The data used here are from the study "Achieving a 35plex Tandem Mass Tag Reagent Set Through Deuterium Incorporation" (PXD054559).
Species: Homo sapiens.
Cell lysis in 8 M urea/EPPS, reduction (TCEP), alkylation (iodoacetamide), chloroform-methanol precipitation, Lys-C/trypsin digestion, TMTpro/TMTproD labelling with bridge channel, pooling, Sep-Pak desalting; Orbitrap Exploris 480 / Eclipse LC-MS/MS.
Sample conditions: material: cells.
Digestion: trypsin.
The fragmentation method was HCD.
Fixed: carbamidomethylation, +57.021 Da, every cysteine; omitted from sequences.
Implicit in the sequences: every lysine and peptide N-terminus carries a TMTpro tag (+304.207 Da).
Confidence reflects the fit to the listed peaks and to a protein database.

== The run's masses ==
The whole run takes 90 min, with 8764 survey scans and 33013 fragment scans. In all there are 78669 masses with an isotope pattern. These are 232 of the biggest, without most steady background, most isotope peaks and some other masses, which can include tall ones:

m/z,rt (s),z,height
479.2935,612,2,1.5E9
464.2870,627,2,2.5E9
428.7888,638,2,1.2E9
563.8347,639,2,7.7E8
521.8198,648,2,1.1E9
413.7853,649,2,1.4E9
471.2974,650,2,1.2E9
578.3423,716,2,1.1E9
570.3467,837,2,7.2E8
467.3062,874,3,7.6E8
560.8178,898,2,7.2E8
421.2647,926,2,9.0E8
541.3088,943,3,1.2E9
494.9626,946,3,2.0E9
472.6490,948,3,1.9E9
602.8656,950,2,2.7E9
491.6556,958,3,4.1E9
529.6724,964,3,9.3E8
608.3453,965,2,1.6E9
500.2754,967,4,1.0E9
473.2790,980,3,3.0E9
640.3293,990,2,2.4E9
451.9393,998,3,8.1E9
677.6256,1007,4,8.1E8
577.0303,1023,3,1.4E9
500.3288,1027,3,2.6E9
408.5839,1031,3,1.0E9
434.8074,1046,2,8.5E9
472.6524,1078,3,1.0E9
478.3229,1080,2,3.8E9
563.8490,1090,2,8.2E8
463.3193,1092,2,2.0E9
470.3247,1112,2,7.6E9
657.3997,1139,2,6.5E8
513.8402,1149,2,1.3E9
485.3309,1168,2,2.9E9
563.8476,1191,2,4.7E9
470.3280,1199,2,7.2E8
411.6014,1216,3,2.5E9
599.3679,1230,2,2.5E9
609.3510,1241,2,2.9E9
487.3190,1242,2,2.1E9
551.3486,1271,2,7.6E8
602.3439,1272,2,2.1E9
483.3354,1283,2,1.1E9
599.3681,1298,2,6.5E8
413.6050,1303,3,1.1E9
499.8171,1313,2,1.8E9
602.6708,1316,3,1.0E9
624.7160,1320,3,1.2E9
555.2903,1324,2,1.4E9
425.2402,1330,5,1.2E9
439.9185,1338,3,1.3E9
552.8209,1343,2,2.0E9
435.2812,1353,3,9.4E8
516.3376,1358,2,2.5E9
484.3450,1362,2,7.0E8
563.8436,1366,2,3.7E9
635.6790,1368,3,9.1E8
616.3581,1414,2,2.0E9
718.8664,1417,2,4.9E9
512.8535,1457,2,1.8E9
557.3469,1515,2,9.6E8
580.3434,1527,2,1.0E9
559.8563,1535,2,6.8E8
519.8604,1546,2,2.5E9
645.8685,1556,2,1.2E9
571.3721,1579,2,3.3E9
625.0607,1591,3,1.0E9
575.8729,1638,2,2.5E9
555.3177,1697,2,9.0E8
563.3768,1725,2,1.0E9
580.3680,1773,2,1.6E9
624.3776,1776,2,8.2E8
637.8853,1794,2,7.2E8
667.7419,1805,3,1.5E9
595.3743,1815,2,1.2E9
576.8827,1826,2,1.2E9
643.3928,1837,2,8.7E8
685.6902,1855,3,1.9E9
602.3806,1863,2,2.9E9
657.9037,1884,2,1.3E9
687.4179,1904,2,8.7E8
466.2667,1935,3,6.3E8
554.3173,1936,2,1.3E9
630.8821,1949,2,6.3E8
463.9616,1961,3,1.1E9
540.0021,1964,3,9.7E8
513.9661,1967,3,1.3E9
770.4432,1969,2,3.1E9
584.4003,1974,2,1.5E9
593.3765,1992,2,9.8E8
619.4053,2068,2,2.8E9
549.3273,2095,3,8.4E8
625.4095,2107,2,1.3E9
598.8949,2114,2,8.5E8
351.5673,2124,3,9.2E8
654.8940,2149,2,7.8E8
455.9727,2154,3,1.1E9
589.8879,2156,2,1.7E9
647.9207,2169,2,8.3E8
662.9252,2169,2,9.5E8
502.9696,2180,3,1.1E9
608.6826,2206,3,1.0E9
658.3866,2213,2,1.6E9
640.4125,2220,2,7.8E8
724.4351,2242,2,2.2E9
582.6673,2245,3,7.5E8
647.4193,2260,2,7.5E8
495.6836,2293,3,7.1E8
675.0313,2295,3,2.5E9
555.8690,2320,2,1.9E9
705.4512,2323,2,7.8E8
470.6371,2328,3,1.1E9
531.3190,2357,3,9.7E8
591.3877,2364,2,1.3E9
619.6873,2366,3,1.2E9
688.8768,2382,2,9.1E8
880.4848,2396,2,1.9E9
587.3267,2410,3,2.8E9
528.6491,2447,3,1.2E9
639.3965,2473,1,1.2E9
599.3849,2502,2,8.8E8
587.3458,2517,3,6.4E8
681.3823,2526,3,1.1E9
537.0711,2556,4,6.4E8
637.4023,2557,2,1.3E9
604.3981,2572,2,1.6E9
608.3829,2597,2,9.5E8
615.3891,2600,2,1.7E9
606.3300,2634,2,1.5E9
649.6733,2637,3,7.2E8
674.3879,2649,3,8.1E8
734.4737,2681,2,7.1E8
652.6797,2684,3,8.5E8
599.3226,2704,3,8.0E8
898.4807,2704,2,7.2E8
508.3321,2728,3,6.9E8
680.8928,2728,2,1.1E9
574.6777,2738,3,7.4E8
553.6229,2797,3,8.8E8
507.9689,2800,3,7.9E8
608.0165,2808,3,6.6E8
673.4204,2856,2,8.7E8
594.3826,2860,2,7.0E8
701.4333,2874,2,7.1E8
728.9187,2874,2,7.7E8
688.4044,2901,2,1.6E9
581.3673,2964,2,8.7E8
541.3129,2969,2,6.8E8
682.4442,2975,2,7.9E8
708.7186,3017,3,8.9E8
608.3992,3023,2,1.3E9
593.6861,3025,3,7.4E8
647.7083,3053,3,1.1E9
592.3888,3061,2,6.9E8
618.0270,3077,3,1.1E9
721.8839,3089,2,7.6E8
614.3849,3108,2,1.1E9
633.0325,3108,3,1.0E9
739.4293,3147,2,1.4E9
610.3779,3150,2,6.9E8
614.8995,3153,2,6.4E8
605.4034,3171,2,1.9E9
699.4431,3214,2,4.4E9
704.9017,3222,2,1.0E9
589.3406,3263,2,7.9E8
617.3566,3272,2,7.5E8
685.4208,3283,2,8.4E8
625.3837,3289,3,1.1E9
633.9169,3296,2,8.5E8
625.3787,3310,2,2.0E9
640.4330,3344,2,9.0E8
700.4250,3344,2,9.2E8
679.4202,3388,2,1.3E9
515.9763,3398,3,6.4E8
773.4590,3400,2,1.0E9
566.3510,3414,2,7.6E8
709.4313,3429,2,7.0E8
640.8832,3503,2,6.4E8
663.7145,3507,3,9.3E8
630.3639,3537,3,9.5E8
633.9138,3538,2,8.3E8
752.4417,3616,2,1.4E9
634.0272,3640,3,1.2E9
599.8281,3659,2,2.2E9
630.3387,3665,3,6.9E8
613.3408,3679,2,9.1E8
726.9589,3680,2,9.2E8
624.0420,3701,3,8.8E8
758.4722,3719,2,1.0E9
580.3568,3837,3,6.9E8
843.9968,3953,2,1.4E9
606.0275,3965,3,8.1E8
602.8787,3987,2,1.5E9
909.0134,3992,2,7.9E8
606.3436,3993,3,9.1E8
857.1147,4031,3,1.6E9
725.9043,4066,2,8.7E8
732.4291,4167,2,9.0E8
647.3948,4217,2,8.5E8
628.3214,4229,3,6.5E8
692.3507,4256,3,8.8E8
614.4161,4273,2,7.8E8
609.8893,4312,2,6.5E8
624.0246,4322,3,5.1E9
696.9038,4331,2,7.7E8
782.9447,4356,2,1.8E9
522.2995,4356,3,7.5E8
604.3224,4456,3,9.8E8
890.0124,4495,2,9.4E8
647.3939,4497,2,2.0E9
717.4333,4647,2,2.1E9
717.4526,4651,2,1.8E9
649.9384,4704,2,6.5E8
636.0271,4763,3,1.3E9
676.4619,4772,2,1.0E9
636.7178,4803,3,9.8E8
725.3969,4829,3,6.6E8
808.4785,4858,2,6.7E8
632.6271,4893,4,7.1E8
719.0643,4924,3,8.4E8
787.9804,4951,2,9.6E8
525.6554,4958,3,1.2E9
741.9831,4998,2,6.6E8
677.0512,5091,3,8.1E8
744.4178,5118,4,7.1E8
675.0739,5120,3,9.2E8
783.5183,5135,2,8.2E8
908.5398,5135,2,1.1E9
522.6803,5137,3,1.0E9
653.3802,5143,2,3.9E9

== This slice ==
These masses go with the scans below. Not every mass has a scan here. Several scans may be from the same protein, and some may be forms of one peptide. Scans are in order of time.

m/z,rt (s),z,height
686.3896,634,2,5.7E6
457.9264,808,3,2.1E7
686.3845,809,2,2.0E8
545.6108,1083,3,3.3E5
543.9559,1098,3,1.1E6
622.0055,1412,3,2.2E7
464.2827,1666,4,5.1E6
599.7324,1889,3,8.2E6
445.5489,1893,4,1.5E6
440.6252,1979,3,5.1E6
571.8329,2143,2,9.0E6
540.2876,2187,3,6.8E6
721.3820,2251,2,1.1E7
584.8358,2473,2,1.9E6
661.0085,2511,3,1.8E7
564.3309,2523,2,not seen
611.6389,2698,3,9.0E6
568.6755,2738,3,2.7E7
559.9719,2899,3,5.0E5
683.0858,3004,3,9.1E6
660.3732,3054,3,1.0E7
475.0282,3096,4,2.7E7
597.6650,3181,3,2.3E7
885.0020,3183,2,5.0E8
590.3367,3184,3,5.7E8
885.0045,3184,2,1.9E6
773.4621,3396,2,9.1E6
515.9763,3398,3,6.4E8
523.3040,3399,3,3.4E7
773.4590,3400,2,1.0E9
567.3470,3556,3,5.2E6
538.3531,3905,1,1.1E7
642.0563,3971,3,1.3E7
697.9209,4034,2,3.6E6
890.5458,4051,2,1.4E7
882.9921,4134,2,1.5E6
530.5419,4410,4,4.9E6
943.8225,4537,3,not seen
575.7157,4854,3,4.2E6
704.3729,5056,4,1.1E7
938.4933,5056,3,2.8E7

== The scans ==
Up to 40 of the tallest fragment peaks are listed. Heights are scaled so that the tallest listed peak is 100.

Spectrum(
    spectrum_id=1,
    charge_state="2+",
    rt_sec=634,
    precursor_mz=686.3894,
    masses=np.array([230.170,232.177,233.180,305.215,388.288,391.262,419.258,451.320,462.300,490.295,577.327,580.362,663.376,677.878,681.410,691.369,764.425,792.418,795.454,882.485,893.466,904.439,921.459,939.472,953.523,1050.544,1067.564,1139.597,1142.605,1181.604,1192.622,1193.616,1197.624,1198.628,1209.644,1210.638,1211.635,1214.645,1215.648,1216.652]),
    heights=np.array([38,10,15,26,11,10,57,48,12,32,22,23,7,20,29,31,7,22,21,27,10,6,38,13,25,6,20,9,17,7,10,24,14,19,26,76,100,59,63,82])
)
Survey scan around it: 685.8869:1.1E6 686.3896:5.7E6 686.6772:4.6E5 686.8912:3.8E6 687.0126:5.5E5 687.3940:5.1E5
Possible identities:
* NASNTEK (prob. 99%)
Source protein: Nucleosome assembly protein 1-like 4 (NAP1L4, Q99733)
What each peak is:
451.32	y(1)
580.36	y(2)
681.41	y(3)
795.45	y(4)
882.49	y(5)
953.52	y(6)
419.26	b(1)
490.30	b(2)
577.33	b(3)
691.37	b(4)
792.42	b(5)
921.46	b(6)
904.44	b(6)-NH3
391.26	a(1)
462.30	a(2)
663.38	a(4)
764.43	a(5)
893.47	a(6)
677.88	parent-NH3++
305.22	tag ion

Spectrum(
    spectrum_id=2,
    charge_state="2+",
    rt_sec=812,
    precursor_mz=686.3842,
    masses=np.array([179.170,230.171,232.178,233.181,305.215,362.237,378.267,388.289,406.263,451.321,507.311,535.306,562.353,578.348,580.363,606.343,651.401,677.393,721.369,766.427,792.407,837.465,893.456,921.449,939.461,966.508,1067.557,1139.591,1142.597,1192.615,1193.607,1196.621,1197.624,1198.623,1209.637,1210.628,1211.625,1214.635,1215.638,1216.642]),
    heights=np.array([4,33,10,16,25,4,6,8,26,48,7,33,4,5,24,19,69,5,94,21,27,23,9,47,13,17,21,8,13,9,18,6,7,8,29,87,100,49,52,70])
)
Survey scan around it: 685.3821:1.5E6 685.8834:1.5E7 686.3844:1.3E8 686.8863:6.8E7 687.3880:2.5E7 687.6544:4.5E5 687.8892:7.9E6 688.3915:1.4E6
Possible identities:
* TEADAEK (prob. 99%)
Source protein: Nucleolin (NCL, P19338)
What each peak is:
451.32	y(1)
580.36	y(2)
651.40	y(3)
766.43	y(4)
837.47	y(5)
966.51	y(6)
406.26	b(1)
535.31	b(2)
606.34	b(3)
721.37	b(4)
792.41	b(5)
921.45	b(6)
562.35	y(2)-H2O
378.27	a(1)
507.31	a(2)
578.35	a(3)
893.46	a(6)
305.22	tag ion

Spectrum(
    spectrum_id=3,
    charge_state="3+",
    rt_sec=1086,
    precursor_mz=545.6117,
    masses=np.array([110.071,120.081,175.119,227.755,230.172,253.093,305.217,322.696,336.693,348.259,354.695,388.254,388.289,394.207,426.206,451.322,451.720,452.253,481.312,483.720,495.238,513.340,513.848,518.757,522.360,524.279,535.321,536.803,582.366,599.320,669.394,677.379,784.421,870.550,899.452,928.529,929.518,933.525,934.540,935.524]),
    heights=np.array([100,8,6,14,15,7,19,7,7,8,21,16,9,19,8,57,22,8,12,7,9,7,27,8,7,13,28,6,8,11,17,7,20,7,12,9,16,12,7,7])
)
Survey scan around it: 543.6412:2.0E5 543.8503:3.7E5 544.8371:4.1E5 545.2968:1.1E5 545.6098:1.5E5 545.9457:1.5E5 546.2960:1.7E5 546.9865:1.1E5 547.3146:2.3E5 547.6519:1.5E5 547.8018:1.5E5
Possible identities:
* M(+15.99)FHDDSMK (prob. 99%)
Source protein: Chromatin assembly factor 1 subunit B (CHAF1B, Q13112)
What each peak is:
451.32	y(1)
582.37	y(2)
669.39	y(3)
784.42	y(4)
899.45	y(5)
518.76	y(6)++
452.25	b(1)
599.32	b(2)
426.21	b(4)++
483.72	b(5)++
535.32	b(2)-CH4SO
524.28	parent-CH4SO+++
253.09	int HD
110.07	imm H
120.08	imm F
305.22	tag ion

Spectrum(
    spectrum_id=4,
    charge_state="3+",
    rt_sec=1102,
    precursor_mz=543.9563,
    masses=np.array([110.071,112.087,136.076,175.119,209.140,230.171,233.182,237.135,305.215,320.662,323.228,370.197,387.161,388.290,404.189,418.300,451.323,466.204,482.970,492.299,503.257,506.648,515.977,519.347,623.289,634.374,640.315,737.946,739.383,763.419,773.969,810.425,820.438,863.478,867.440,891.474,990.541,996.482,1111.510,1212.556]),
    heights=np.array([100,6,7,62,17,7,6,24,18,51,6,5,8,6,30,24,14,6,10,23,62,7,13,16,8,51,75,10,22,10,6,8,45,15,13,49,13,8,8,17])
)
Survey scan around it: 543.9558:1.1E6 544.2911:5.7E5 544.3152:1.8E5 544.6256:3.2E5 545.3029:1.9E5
Possible identities:
* LTDEGAVHVNDR (prob. 99%)
Source protein: Protein transport protein Sec24B (SEC24B, O95487)
What each peak is:
175.12	y(1)
404.19	y(3)
503.26	y(4)
640.32	y(5)
320.66	y(5)++
739.38	y(6)
370.20	y(6)++
810.43	y(7)
867.44	y(8)
996.48	y(9)
1111.51	y(10)
1212.56	y(11)
418.30	b(1)
519.35	b(2)
634.37	b(3)
763.42	b(4)
820.44	b(5)
891.47	b(6)
990.54	b(7)
387.16	y(3)-NH3
623.29	y(5)-NH3
863.48	a(6)
209.14	int VH-CO
237.14	int VH
466.20	int HVND
110.07	imm H
112.09	imm R-NH3
305.22	tag ion

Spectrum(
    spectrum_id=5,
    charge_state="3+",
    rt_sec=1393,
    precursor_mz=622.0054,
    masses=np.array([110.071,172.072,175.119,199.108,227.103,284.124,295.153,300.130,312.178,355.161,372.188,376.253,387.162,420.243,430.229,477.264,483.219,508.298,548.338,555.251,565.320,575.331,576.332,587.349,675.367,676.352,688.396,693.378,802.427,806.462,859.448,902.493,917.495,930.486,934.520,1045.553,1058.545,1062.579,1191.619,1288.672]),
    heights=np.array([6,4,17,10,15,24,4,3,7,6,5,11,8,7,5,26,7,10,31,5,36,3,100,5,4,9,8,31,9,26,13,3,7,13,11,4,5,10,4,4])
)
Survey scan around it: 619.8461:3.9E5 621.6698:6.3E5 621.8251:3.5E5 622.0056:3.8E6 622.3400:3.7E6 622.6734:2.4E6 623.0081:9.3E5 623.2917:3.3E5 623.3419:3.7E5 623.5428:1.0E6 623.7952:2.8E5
Possible identities:
* DGVPEGAQLQGPVHR (prob. 99%)
Source protein: Y-box-binding protein 3 (YBX3, P16989)
What each peak is:
175.12	y(1)
312.18	y(2)
508.30	y(4)
565.32	y(5)
693.38	y(6)
806.46	y(7)
934.52	y(8)
1062.58	y(10)
1191.62	y(11)
1288.67	y(12)
430.23	y(12)+++
420.24	b(1)
477.26	b(2)
576.33	b(3)
802.43	b(5)
859.45	b(6)
930.49	b(7)
1058.55	b(8)
295.15	y(2)-NH3
676.35	y(6)-NH3
917.50	y(8)-NH3
1045.55	y(10)-NH3
548.34	a(3)
902.49	a(7)
199.11	int PE-CO
227.10	int PE
284.12	int PEG
355.16	int PEGA
483.22	int PEGAQ
110.07	imm H

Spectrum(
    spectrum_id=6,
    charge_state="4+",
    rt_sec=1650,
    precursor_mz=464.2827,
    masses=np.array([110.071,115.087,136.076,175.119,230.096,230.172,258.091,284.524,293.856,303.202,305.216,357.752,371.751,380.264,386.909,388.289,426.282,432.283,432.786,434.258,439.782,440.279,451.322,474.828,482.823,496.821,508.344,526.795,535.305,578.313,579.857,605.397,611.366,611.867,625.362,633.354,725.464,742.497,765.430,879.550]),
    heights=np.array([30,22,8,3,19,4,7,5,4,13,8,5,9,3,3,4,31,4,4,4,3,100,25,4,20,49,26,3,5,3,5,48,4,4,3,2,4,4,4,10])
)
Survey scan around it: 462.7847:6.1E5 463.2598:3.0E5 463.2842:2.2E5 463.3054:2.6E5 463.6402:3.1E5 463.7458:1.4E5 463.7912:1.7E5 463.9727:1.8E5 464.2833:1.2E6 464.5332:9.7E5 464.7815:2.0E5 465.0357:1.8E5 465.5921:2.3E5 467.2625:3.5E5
Possible identities:
* RPIAHLPCPGK (prob. 99%)
Source protein: Chromatin assembly factor 1 subunit B (CHAF1B, Q13112)
What each peak is:
451.32	y(1)
508.34	y(2)
605.40	y(3)
303.20	y(3)++
765.43	y(4)
742.50	b(4)
371.75	b(4)++
879.55	b(5)
440.28	b(5)++
293.86	b(5)+++
496.82	b(6)++
625.36	b(8)++
725.46	b(4)-NH3
230.10	int PC-CO
258.09	int PC
110.07	imm H
305.22	tag ion

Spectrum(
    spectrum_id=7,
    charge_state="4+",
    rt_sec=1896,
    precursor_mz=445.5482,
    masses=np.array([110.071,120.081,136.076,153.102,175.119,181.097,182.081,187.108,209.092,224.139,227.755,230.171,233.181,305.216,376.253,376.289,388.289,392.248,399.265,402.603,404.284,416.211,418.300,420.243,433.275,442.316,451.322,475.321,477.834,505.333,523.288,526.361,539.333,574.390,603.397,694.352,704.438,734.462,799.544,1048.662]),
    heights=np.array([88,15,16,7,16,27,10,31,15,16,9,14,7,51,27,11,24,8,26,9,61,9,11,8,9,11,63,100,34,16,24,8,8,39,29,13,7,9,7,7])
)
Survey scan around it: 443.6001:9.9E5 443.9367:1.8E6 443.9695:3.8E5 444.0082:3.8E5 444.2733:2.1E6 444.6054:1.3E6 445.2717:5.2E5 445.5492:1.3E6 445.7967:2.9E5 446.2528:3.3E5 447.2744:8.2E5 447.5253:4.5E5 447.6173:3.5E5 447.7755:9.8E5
Possible identities:
* VAVAT(-18.01)PAKK (prob. 90%)
Source protein: Nucleolin (NCL, P19338)
What each peak is:
451.32	y(1)
442.32	y(2)++
477.83	y(3)++
526.36	y(4)++
603.40	y(6)++
402.60	y(6)+++
404.28	b(1)
475.32	b(2)
574.39	b(3)
376.29	a(1)
153.10	int T(-18.01)P-CO
181.10	int T(-18.01)P
305.22	tag ion

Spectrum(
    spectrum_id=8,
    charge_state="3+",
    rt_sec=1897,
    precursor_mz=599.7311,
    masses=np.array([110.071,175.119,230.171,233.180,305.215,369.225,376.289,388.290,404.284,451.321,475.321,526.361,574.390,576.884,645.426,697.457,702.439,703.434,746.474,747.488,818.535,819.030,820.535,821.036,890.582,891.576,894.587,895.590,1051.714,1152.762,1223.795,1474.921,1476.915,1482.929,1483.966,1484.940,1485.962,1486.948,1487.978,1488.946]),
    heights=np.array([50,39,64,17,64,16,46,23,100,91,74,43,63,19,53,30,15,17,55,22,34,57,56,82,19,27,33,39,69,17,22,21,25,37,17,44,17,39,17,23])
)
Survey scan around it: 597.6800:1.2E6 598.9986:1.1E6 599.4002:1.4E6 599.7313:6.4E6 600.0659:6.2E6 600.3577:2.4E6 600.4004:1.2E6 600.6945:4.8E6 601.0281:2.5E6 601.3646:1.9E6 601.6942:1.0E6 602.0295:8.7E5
Compared with scan 7, the neutral mass is about 18.01 Da heavier. Shared peaks include that scan's b(1), b(2), b(3), y(1) and y(4)++.
Possible identities:
* VAVATPAKK (prob. 99%)
Source protein: Nucleolin (NCL, P19338)
What each peak is:
451.32	y(1)
1051.71	y(4)
526.36	y(4)++
1152.76	y(5)
576.88	y(5)++
1223.80	y(6)
697.46	y(8)++
404.28	b(1)
475.32	b(2)
574.39	b(3)
645.43	b(4)
746.47	b(5)
376.29	a(1)
305.22	tag ion

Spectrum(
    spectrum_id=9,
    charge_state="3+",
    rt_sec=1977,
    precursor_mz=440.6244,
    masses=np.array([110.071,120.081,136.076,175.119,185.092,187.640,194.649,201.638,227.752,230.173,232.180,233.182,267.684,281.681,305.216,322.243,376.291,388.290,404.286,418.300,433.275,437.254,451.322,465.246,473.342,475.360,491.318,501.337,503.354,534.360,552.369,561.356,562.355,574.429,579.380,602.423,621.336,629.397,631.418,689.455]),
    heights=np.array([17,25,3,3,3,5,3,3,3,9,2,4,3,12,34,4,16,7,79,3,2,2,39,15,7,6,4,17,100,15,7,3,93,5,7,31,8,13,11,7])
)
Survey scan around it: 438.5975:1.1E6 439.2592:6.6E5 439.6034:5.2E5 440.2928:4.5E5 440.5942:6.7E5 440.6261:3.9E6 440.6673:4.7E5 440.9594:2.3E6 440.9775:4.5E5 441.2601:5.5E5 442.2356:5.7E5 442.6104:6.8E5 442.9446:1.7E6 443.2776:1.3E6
Possible identities:
* VVVSPT(-18.01)K (prob. 90%)
Source protein: Nucleolin (NCL, P19338)
What each peak is:
451.32	y(1)
534.36	y(2)
267.68	y(2)++
631.42	y(3)
404.29	b(1)
503.35	b(2)
602.42	b(3)
689.46	b(4)
376.29	a(1)
475.36	a(2)
574.43	a(3)
185.09	int SP
305.22	tag ion

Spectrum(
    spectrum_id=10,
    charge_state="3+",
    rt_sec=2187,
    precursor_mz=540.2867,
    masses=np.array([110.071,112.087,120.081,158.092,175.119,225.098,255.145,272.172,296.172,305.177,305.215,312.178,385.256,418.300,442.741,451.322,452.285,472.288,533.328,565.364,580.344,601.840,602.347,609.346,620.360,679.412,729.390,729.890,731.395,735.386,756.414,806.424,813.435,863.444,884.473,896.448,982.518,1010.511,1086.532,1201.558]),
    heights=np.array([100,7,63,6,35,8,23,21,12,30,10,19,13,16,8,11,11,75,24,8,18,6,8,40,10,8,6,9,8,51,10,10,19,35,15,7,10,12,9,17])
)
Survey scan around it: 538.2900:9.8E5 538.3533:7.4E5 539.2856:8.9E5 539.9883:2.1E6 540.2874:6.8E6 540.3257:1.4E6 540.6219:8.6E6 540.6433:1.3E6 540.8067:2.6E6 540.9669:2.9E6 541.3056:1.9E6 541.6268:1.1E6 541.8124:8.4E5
Possible identities:
* LDSDAGFHSLPR (prob. 99%)
Source protein: NHS-like protein 1 (NHSL1, Q5SYE7)
What each peak is:
175.12	y(1)
272.17	y(2)
385.26	y(3)
472.29	y(4)
609.35	y(5)
305.18	y(5)++
756.41	y(6)
813.44	y(7)
884.47	y(8)
442.74	y(8)++
1086.53	y(10)
1201.56	y(11)
418.30	b(1)
533.33	b(2)
620.36	b(3)
735.39	b(4)
806.42	b(5)
863.44	b(6)
1010.51	b(7)
158.09	y(1)-NH3
255.15	y(2)-NH3
296.17	y(5)-H2O++
602.35	b(3)-H2O
982.52	a(7)
225.10	int HS
110.07	imm H
112.09	imm R-NH3
120.08	imm F
305.22	tag ion

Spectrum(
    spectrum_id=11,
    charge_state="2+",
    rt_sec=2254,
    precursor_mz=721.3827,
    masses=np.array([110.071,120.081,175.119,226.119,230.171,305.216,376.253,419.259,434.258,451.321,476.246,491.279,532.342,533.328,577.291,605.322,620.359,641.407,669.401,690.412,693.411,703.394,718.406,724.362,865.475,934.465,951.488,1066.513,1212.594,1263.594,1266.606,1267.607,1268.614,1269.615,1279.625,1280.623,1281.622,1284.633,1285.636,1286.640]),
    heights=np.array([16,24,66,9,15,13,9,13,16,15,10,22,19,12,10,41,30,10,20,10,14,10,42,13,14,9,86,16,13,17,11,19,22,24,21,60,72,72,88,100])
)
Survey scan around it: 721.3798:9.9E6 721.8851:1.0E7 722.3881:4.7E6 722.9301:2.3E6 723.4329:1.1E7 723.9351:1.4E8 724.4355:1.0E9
Possible identities:
* ADNIFTATER (prob. 99%)
Source protein: GTP-binding protein 8 (GTPBP8, Q8N3Z3)
What each peak is:
175.12	y(1)
476.25	y(4)
577.29	y(5)
724.36	y(6)
951.49	y(8)
1066.51	y(9)
376.25	b(1)
491.28	b(2)
605.32	b(3)
718.41	b(4)
865.48	b(5)
934.47	y(8)-NH3
690.41	a(4)
120.08	imm F
305.22	tag ion

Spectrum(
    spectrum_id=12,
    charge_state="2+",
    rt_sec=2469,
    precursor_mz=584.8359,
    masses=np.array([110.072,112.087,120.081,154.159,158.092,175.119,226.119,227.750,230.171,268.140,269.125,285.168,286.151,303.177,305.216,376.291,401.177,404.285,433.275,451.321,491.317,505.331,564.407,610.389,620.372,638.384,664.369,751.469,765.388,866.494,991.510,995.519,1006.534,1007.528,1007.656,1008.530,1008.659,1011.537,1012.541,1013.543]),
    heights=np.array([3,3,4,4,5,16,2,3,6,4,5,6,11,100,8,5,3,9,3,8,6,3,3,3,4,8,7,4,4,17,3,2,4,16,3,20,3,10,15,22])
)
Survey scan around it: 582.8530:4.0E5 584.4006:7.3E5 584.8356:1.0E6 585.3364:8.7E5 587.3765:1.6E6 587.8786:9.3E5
Possible identities:
* VSFIDQR (prob. 85%)
* VSFLDQR (prob. 10%)
Source protein: Protein transport protein Sec24B (SEC24B, O95487) (or a close relative)
What each peak is, taking the likeliest candidate:
175.12	y(1)
303.18	y(2)
765.39	y(6)
404.29	b(1)
491.32	b(2)
638.38	b(3)
751.47	b(4)
866.49	b(5)
158.09	y(1)-NH3
285.17	y(2)-H2O
286.15	y(2)-NH3
401.18	y(3)-NH3
620.37	b(3)-H2O
376.29	a(1)
610.39	a(3)
112.09	imm R-NH3
120.08	imm F
305.22	tag ion

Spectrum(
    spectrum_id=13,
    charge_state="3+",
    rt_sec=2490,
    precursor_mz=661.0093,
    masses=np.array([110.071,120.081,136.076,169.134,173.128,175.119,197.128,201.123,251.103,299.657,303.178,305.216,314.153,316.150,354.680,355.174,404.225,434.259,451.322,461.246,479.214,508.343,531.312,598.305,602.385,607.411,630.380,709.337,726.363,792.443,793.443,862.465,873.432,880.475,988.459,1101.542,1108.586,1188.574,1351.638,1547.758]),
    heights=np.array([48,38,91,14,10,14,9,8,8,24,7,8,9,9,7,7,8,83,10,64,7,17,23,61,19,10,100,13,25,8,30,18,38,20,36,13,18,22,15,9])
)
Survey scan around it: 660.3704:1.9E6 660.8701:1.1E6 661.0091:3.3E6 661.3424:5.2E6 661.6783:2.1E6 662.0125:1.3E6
Possible identities:
* EPVYSLDFQHGTAGR (prob. 99%)
Source protein: Chromatin assembly factor 1 subunit B (CHAF1B, Q13112)
What each peak is:
175.12	y(1)
303.18	y(3)
404.23	y(4)
461.25	y(5)
598.31	y(6)
299.66	y(6)++
726.36	y(7)
873.43	y(8)
988.46	y(9)
1101.54	y(10)
1188.57	y(11)
1351.64	y(12)
1547.76	y(14)
434.26	b(1)
531.31	b(2)
630.38	b(3)
793.44	b(4)
880.48	b(5)
1108.59	b(7)
709.34	y(7)-NH3
354.68	y(7)-H2O++
355.17	y(7)-NH3++
862.47	b(5)-H2O
602.39	a(3)
169.13	int PV-CO
173.13	int SL-CO
197.13	int PV
201.12	int SL
251.10	int YS
316.15	int SLD
479.21	int YSLD
110.07	imm H
120.08	imm F
136.08	imm Y
305.22	tag ion

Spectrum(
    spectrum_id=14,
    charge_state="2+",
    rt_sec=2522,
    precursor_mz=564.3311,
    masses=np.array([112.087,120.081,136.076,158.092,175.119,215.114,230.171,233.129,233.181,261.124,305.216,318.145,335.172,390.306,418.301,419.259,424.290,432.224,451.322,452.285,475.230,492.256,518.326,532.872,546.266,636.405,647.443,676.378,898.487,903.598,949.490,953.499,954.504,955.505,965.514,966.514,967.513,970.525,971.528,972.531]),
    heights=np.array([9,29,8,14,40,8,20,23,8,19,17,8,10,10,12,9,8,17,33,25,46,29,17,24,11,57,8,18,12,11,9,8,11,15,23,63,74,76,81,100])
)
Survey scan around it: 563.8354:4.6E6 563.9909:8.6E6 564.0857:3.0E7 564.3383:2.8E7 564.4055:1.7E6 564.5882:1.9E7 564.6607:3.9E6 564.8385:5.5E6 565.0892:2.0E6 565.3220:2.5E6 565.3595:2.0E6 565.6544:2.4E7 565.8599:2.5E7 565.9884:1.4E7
Possible identities:
* FLAPYGR (prob. 65%)
Source protein: GTP-binding protein 8 (GTPBP8, Q8N3Z3), if the peptide is right
What each peak is:
175.12	y(1)
492.26	y(4)
676.38	y(6)
452.29	b(1)
636.41	b(3)
158.09	y(1)-NH3
215.11	y(2)-NH3
475.23	y(4)-NH3
546.27	y(5)-NH3
424.29	a(1)
318.15	int PYG
112.09	imm R-NH3
120.08	imm F
136.08	imm Y
305.22	tag ion

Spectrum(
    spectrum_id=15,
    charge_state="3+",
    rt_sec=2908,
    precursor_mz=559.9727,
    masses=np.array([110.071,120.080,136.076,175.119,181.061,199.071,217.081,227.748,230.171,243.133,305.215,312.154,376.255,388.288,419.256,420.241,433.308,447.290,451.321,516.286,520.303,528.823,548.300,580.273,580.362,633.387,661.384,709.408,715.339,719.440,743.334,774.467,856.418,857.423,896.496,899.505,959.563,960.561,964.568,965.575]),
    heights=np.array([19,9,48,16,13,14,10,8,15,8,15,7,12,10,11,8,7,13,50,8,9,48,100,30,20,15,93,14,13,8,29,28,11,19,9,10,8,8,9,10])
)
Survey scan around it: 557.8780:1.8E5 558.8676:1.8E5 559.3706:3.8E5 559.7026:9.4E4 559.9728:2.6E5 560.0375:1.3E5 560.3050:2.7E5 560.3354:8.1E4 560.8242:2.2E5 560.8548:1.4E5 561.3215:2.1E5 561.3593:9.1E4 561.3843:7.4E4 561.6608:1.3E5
Possible identities:
* DCYLLEEK (prob. 99%)
Source protein: Afadin- and alpha-actinin-binding protein (SSX2IP, Q9Y2D8)
What each peak is:
451.32	y(1)
580.36	y(2)
709.41	y(3)
420.24	b(1)
580.27	b(2)
743.33	b(3)
856.42	b(4)
433.31	y(1)-H2O
715.34	a(3)
136.08	imm Y
305.22	tag ion

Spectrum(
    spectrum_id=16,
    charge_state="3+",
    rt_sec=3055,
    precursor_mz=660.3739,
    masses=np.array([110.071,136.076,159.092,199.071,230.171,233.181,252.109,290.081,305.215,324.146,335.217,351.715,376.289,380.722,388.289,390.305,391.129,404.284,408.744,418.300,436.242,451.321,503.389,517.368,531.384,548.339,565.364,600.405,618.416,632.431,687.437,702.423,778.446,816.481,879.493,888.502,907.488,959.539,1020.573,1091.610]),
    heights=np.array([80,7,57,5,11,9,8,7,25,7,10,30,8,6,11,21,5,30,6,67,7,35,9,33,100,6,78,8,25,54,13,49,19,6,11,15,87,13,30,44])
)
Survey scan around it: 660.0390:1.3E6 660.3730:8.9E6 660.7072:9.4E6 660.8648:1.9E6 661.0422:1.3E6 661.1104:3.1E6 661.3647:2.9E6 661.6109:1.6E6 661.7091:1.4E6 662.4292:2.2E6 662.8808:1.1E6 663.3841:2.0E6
Possible identities:
* VITCEIAWHNK (prob. 99%)
Source protein: Chromatin assembly factor 1 subunit B (CHAF1B, Q13112)
What each peak is:
451.32	y(1)
565.36	y(2)
702.42	y(3)
351.72	y(3)++
888.50	y(4)
959.54	y(5)
404.28	b(1)
517.37	b(2)
618.42	b(3)
778.45	b(4)
907.49	b(5)
1020.57	b(6)
1091.61	b(7)
548.34	y(2)-NH3
436.24	y(4)-NH3++
600.41	b(3)-H2O
376.29	a(1)
879.49	a(5)
252.11	int HN
290.08	int CE
324.15	int WH
391.13	int TCE
110.07	imm H
159.09	imm W
305.22	tag ion

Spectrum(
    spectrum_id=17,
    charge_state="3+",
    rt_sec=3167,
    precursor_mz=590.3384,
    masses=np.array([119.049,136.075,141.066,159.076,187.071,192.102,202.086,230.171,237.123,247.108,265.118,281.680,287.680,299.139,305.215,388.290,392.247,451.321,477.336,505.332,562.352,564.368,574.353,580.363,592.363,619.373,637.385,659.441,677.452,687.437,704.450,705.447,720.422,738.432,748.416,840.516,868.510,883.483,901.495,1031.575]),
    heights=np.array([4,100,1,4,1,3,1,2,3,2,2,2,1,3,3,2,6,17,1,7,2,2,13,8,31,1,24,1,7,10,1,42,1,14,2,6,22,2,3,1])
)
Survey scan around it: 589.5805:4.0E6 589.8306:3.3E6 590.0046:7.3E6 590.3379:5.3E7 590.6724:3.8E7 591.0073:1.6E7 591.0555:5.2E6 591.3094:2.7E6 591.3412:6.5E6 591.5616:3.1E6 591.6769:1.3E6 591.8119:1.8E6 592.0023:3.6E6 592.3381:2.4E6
Possible identities:
* SISLYYTGEK (prob. 99%)
Source protein: Nucleolin (NCL, P19338)
What each peak is:
451.32	y(1)
580.36	y(2)
637.39	y(3)
738.43	y(4)
901.50	y(5)
392.25	b(1)
505.33	b(2)
592.36	b(3)
705.45	b(4)
868.51	b(5)
1031.58	b(6)
562.35	y(2)-H2O
281.68	y(2)-H2O++
619.37	y(3)-H2O
720.42	y(4)-H2O
883.48	y(5)-H2O
574.35	b(3)-H2O
687.44	b(4)-H2O
477.34	a(2)
564.37	a(3)
677.45	a(4)
840.52	a(5)
141.07	int TG-H2O
159.08	int TG
187.07	int GE
237.12	int YT-CO
247.11	int YT-H2O
265.12	int YT
136.08	imm Y
305.22	tag ion

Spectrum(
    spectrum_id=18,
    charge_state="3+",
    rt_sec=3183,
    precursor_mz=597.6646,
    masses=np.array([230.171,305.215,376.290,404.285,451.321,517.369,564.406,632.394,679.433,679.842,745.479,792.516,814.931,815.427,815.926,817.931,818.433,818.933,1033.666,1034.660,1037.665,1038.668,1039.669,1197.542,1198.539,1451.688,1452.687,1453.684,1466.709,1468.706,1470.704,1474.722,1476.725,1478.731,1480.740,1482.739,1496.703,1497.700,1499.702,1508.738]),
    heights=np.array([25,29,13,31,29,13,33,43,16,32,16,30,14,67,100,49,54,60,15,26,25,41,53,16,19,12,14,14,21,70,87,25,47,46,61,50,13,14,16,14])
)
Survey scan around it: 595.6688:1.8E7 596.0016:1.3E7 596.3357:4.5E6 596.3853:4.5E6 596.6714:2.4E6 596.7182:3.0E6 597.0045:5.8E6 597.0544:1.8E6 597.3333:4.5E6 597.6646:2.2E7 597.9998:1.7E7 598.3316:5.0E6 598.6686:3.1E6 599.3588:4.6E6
Possible identities: no peptide assigned

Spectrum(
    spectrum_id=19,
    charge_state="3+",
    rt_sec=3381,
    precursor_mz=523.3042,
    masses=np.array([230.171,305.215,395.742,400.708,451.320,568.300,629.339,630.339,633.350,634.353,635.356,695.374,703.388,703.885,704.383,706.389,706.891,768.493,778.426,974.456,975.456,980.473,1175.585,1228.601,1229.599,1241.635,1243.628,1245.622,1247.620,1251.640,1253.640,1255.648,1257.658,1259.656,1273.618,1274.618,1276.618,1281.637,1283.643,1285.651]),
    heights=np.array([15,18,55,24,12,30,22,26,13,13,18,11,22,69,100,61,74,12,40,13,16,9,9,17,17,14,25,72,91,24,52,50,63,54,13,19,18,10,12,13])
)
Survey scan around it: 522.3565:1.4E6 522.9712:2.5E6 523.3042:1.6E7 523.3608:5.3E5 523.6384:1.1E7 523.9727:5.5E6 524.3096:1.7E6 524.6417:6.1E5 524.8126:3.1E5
Possible identities:
* TGISDVFAK, carrying a sodium ion in place of a proton (+21.982 Da) at an undetermined site (prob. 25%)
Source protein: Nucleolin (NCL, P19338), if the peptide is right
What each peak is:
451.32	y(1)
768.49	y(4)
305.22	tag ion

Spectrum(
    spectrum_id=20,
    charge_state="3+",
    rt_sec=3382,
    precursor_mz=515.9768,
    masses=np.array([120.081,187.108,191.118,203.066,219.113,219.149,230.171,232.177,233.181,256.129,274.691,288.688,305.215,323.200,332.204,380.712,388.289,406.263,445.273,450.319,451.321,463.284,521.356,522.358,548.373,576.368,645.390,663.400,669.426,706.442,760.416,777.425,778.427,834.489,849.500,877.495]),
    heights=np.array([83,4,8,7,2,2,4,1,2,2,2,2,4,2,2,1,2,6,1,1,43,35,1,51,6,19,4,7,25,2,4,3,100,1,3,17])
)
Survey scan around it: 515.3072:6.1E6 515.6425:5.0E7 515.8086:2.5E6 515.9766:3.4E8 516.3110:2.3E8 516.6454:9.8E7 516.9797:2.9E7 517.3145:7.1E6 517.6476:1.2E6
Possible identities:
* TGISDVFAK (prob. 99%)
Source protein: Nucleolin (NCL, P19338)
What each peak is:
451.32	y(1)
522.36	y(2)
669.43	y(3)
406.26	b(1)
463.28	b(2)
576.37	b(3)
663.40	b(4)
778.43	b(5)
877.50	b(6)
445.27	b(2)-H2O
645.39	b(4)-H2O
760.42	b(5)-H2O
548.37	a(3)
849.50	a(6)
191.12	int FA-CO
203.07	int SD
219.11	int FA
120.08	imm F
305.22	tag ion

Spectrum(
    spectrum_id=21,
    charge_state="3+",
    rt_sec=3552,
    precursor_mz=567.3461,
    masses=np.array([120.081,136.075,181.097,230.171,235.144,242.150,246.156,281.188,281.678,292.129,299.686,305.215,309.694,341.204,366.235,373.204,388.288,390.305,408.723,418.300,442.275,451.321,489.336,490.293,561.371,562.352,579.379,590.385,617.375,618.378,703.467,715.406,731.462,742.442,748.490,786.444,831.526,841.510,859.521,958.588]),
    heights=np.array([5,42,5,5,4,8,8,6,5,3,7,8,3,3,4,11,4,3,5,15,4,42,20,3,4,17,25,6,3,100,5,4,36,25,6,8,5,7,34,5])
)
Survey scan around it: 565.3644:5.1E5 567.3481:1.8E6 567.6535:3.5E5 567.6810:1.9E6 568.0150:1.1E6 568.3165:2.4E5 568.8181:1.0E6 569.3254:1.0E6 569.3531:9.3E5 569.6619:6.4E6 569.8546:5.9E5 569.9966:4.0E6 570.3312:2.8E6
Possible identities:
* LAELQVYQK (prob. 99%)
Source protein: Zinc finger FYVE domain-containing protein 26 (ZFYVE26, Q68DK2)
What each peak is:
451.32	y(1)
579.38	y(2)
742.44	y(3)
841.51	y(4)
418.30	b(1)
489.34	b(2)
618.38	b(3)
731.46	b(4)
859.52	b(5)
958.59	b(6)
561.37	y(2)-H2O
562.35	y(2)-NH3
281.68	y(2)-NH3++
390.31	a(1)
590.39	a(3)
703.47	a(4)
831.53	a(5)
242.15	int LQ
292.13	int YQ
136.08	imm Y
305.22	tag ion

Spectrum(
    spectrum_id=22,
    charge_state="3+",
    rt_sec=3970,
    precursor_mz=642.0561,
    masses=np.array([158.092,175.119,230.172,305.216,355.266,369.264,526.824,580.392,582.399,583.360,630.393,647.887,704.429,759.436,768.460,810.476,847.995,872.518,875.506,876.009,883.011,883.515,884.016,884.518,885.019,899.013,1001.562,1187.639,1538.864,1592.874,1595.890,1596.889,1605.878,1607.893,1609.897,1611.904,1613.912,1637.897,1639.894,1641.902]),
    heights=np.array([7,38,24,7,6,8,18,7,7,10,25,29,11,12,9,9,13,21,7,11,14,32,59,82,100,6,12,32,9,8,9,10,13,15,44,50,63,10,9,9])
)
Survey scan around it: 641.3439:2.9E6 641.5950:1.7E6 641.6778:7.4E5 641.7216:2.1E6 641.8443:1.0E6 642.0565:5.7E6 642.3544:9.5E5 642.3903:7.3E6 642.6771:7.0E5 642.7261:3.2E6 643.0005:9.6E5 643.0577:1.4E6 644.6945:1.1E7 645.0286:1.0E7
Possible identities:
* KWEIELQTLR (prob. 99%)
Source protein: Homer protein homolog 2 (HOMER2, Q9NSB8)
What each peak is:
175.12	y(1)
630.39	y(5)
759.44	y(6)
872.52	y(7)
1001.56	y(8)
1187.64	y(9)
369.26	b(1)++
526.82	b(3)++
583.36	b(4)++
647.89	b(5)++
704.43	b(6)++
768.46	b(7)++
158.09	y(1)-NH3
810.48	b(8)-NH3++
305.22	tag ion

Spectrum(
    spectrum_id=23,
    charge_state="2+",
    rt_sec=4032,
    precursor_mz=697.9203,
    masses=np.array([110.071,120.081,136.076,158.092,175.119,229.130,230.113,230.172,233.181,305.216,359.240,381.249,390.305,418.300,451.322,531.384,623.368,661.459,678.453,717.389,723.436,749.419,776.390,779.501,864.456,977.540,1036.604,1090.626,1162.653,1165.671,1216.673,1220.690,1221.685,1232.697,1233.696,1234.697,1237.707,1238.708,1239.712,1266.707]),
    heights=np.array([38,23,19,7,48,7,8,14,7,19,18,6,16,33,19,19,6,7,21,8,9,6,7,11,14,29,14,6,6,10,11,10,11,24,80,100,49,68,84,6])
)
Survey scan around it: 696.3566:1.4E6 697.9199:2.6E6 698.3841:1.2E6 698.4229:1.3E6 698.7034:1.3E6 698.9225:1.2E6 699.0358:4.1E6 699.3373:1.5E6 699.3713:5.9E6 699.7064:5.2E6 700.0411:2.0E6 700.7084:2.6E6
Possible identities:
* ILFTQELAR (prob. 99%)
Source protein: Retinol dehydrogenase 11 (RDH11, Q8TC12)
What each peak is:
175.12	y(1)
359.24	y(3)
717.39	y(6)
864.46	y(7)
977.54	y(8)
418.30	b(1)
531.38	b(2)
678.45	b(3)
779.50	b(4)
1036.60	b(6)
158.09	y(1)-NH3
229.13	y(2)-NH3
390.31	a(1)
120.08	imm F
305.22	tag ion

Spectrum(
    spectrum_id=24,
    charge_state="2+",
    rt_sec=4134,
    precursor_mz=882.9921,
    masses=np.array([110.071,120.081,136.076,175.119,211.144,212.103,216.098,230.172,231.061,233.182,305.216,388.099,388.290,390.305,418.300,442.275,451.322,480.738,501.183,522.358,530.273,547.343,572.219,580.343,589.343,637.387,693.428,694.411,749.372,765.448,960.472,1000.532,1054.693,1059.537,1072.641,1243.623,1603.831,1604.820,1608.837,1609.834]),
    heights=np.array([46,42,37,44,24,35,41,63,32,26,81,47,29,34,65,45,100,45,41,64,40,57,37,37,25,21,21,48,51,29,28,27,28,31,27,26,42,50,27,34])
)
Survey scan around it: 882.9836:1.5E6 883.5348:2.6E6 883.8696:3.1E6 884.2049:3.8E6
Possible identities:
* IEFASFEDAK (prob. 99%)
Source protein: Nucleolin (NCL, P19338)
What each peak is:
451.32	y(1)
522.36	y(2)
637.39	y(3)
1000.53	y(6)
418.30	b(1)
547.34	b(2)
694.41	b(3)
765.45	b(4)
1243.62	b(8)
390.31	a(1)
120.08	imm F
305.22	tag ion

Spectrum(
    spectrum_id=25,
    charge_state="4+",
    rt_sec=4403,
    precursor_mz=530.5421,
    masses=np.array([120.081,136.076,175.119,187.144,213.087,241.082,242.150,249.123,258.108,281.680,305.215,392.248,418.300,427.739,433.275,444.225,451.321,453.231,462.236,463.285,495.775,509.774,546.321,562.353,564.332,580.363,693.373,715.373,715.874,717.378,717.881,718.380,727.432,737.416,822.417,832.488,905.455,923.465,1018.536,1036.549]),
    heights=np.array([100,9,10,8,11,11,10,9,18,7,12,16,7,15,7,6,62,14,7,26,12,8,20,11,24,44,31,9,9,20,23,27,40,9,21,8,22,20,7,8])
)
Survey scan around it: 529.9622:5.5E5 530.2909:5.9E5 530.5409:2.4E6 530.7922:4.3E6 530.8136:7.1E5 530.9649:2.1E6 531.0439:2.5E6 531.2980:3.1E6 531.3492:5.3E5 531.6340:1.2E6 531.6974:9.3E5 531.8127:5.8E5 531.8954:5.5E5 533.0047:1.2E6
Possible identities:
* SATEETLQEVFEK (prob. 99%)
Source protein: Nucleolin (NCL, P19338)
What each peak is:
451.32	y(1)
580.36	y(2)
727.43	y(3)
392.25	b(1)
463.29	b(2)
564.33	b(3)
693.37	b(4)
822.42	b(5)
923.47	b(6)
1036.55	b(7)
562.35	y(2)-H2O
281.68	y(2)-H2O++
546.32	b(3)-H2O
905.46	b(6)-H2O
1018.54	b(7)-H2O
242.15	int LQ
258.11	int QE
120.08	imm F
305.22	tag ion

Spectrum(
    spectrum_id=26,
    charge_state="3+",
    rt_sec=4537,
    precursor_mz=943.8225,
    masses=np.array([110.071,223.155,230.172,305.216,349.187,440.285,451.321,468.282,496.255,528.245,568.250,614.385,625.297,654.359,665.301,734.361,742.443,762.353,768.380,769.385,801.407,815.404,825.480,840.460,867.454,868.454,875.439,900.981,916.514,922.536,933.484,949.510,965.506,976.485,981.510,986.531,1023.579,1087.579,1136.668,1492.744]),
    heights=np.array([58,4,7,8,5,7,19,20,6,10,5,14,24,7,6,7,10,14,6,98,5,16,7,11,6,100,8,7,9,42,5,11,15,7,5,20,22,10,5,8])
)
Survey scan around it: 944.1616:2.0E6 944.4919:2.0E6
Possible identities:
* YWDVPPPGFEHITPM(+15.99)QYK (prob. 99%)
Source protein: Splicing factor U2AF 65 kDa subunit (U2AF2, P26368)
What each peak is:
451.32	y(1)
614.39	y(2)
742.44	y(3)
986.53	y(5)
1087.58	y(6)
981.51	y(14)++
468.28	b(1)
654.36	b(2)
769.39	b(3)
868.45	b(4)
965.51	b(5)
1492.74	b(10)
815.40	b(11)++
825.48	y(4)-CH4SO
922.54	y(5)-CH4SO
1023.58	y(6)-CH4SO
1136.67	y(7)-CH4SO
949.51	y(14)-CH4SO++
440.29	a(1)
840.46	a(4)
349.19	int PPPG
496.26	int PPPGF
528.25	int PPGFE
568.25	int PGFEH
625.30	int PPPGFE
665.30	int PPGFEH
110.07	imm H
305.22	tag ion

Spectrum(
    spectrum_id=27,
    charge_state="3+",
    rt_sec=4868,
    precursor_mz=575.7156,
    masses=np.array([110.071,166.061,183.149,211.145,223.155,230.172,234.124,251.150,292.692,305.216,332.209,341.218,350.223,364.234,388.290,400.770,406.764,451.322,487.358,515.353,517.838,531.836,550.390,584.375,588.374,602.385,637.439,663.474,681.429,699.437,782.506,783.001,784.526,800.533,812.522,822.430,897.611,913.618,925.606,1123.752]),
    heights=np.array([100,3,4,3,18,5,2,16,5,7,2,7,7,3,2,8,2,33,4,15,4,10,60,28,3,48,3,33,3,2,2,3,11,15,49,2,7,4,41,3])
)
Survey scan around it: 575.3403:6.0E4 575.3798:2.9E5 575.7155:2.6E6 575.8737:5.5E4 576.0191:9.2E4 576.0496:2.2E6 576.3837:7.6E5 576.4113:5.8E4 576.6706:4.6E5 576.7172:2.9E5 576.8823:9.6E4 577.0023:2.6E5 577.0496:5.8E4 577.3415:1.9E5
Possible identities:
* PLSPILHIVK (prob. 99%)
Source protein: Protein transport protein Sec24B (SEC24B, O95487)
What each peak is:
451.32	y(1)
550.39	y(2)
663.47	y(3)
800.53	y(4)
400.77	y(4)++
913.62	y(5)
1123.75	y(7)
515.35	b(2)
602.39	b(3)
699.44	b(4)
812.52	b(5)
925.61	b(6)
531.84	b(7)++
588.37	b(8)++
584.38	b(3)-H2O
681.43	b(4)-H2O
487.36	a(2)
784.53	a(5)
897.61	a(6)
183.15	int PI-CO
211.15	int PI
223.16	int LH-CO
251.15	int LH
364.23	int ILH
110.07	imm H
305.22	tag ion

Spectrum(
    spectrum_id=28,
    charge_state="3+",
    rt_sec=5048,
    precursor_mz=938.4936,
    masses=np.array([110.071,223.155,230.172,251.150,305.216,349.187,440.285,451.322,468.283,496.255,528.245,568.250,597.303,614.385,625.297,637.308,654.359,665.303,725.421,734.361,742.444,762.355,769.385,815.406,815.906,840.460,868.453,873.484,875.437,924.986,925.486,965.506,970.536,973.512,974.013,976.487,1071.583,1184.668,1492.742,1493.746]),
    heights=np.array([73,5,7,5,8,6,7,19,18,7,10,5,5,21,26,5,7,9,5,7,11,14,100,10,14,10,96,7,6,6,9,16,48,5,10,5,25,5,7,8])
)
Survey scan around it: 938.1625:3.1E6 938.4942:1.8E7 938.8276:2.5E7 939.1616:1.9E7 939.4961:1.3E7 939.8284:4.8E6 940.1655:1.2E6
Against scan 26, the neutral mass is about 15.99 Da lighter. Recurring here: scan 26's b(3), b(4), b(5), b(10), b(11)++, y(1), y(2) and y(3). Moved by the same mass, divided by the ion's charge: scan 26's y(5) to 970.54, y(6) to 1071.58, y(14)++ to 973.51.
Possible identities:
* YWDVPPPGFEHITPMQYK (prob. 99%)
Source protein: Splicing factor U2AF 65 kDa subunit (U2AF2, P26368)
What each peak is:
451.32	y(1)
614.39	y(2)
742.44	y(3)
873.48	y(4)
970.54	y(5)
1071.58	y(6)
1184.67	y(7)
924.99	y(13)++
973.51	y(14)++
468.28	b(1)
654.36	b(2)
769.39	b(3)
868.45	b(4)
965.51	b(5)
1492.74	b(10)
815.41	b(11)++
725.42	y(3)-NH3
440.29	a(1)
840.46	a(4)
223.16	int HI-CO
251.15	int HI
349.19	int PPPG
496.26	int PPPGF
528.25	int PPGFE
568.25	int PGFEH
625.30	int PPPGFE
665.30	int PPGFEH
110.07	imm H
305.22	tag ion
815.91	b(11)++ iso1
925.49	y(13)++ iso1
974.01	y(14)++ iso1
1493.75	b(10) iso1

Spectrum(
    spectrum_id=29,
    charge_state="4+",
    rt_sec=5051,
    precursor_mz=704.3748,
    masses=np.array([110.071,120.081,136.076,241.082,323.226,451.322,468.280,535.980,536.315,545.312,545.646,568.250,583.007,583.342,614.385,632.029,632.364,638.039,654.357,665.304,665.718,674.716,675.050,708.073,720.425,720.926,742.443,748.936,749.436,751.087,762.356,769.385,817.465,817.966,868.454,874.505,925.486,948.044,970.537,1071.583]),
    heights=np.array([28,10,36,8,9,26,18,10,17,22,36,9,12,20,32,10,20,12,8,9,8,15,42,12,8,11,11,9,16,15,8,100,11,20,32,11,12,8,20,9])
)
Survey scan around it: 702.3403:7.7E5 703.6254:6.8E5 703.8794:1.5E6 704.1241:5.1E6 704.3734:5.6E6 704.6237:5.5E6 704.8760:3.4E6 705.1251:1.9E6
Possible identities:
* YWDVPPPGFEHITPMQYK picked at isotope +1 (prob. 99%)
Source protein: Splicing factor U2AF 65 kDa subunit (U2AF2, P26368)
What each peak is:
451.32	y(1)
614.39	y(2)
742.44	y(3)
970.54	y(5)
1071.58	y(6)
468.28	b(1)
654.36	b(2)
769.39	b(3)
868.45	b(4)
568.25	int PGFEH
665.30	int PPGFEH
110.07	imm H
120.08	imm F
136.08	imm Y

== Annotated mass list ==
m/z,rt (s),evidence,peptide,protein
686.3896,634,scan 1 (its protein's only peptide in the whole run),NASNTEK,NAP1L4 (rests on one peptide)
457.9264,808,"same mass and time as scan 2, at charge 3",TEADAEK,NCL
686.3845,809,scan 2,TEADAEK,NCL
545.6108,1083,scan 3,M(+15.99)FHDDSMK,CHAF1B
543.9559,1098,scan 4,LTDEGAVHVNDR,SEC24B
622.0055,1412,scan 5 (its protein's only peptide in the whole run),DGVPEGAQLQGPVHR,YBX3 (rests on one peptide)
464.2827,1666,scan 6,RPIAHLPCPGK,CHAF1B
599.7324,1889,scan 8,VAVATPAKK,NCL
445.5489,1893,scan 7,VAVAT(-18.01)PAKK,NCL
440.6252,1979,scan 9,VVVSPT(-18.01)K,NCL
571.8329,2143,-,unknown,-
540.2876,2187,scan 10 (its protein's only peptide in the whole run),LDSDAGFHSLPR,NHSL1 (rests on one peptide)
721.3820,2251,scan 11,ADNIFTATER,GTPBP8
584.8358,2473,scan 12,VSFIDQR,SEC24B (or a close relative)
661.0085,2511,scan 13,EPVYSLDFQHGTAGR,CHAF1B
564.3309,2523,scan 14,FLAPYGR (uncertain),"GTPBP8, if the peptide is right"
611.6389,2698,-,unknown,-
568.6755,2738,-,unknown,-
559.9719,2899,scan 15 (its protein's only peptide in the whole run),DCYLLEEK,SSX2IP (rests on one peptide)
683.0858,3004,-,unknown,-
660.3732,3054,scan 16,VITCEIAWHNK,CHAF1B
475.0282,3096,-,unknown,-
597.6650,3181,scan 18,unknown,-
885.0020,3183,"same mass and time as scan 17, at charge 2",SISLYYTGEK,NCL
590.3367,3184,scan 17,SISLYYTGEK,NCL
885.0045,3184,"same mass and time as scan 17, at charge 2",SISLYYTGEK,NCL
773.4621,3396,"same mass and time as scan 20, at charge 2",TGISDVFAK,NCL
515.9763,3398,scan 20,TGISDVFAK,NCL
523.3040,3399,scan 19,"TGISDVFAK plus a sodium ion in place of a proton (+21.982 Da), site not determined (only a guess)","NCL, if the peptide is right"
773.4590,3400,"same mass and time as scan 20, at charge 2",TGISDVFAK,NCL
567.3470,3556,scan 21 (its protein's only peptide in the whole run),LAELQVYQK,ZFYVE26 (rests on one peptide)
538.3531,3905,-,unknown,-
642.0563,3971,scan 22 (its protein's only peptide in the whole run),KWEIELQTLR,HOMER2 (rests on one peptide)
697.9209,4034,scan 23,ILFTQELAR,RDH11
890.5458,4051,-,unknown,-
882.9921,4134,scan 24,IEFASFEDAK,NCL
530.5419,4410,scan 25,SATEETLQEVFEK,NCL
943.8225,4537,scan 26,YWDVPPPGFEHITPM(+15.99)QYK,U2AF2
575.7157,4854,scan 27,PLSPILHIVK,SEC24B
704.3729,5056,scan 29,YWDVPPPGFEHITPMQYK picked at isotope +1,U2AF2
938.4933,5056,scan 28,YWDVPPPGFEHITPMQYK,U2AF2

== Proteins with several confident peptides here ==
- Scans 2, 7, 8, 9, 17, 20, 24 and 25: 7 peptides of Nucleolin (NCL, P19338). These scans cover residues 64-70, 72-80, 325-333, 438-444, 458-467, 496-508 and 528-537 of its 710 residues. Scan 19 may belong here too.
- Scans 3, 6, 13 and 16: 4 peptides of Chromatin assembly factor 1 subunit B (CHAF1B, Q13112). These scans cover residues 3-28, 227-234 and 276-286 of its 559 residues.
- Scans 4, 12 and 27: 3 peptides of Protein transport protein Sec24B (SEC24B, O95487). These scans cover residues 616-622, 1127-1138 and 1222-1231 of its 1268 residues. 1 of the peptides could also come from a close relative.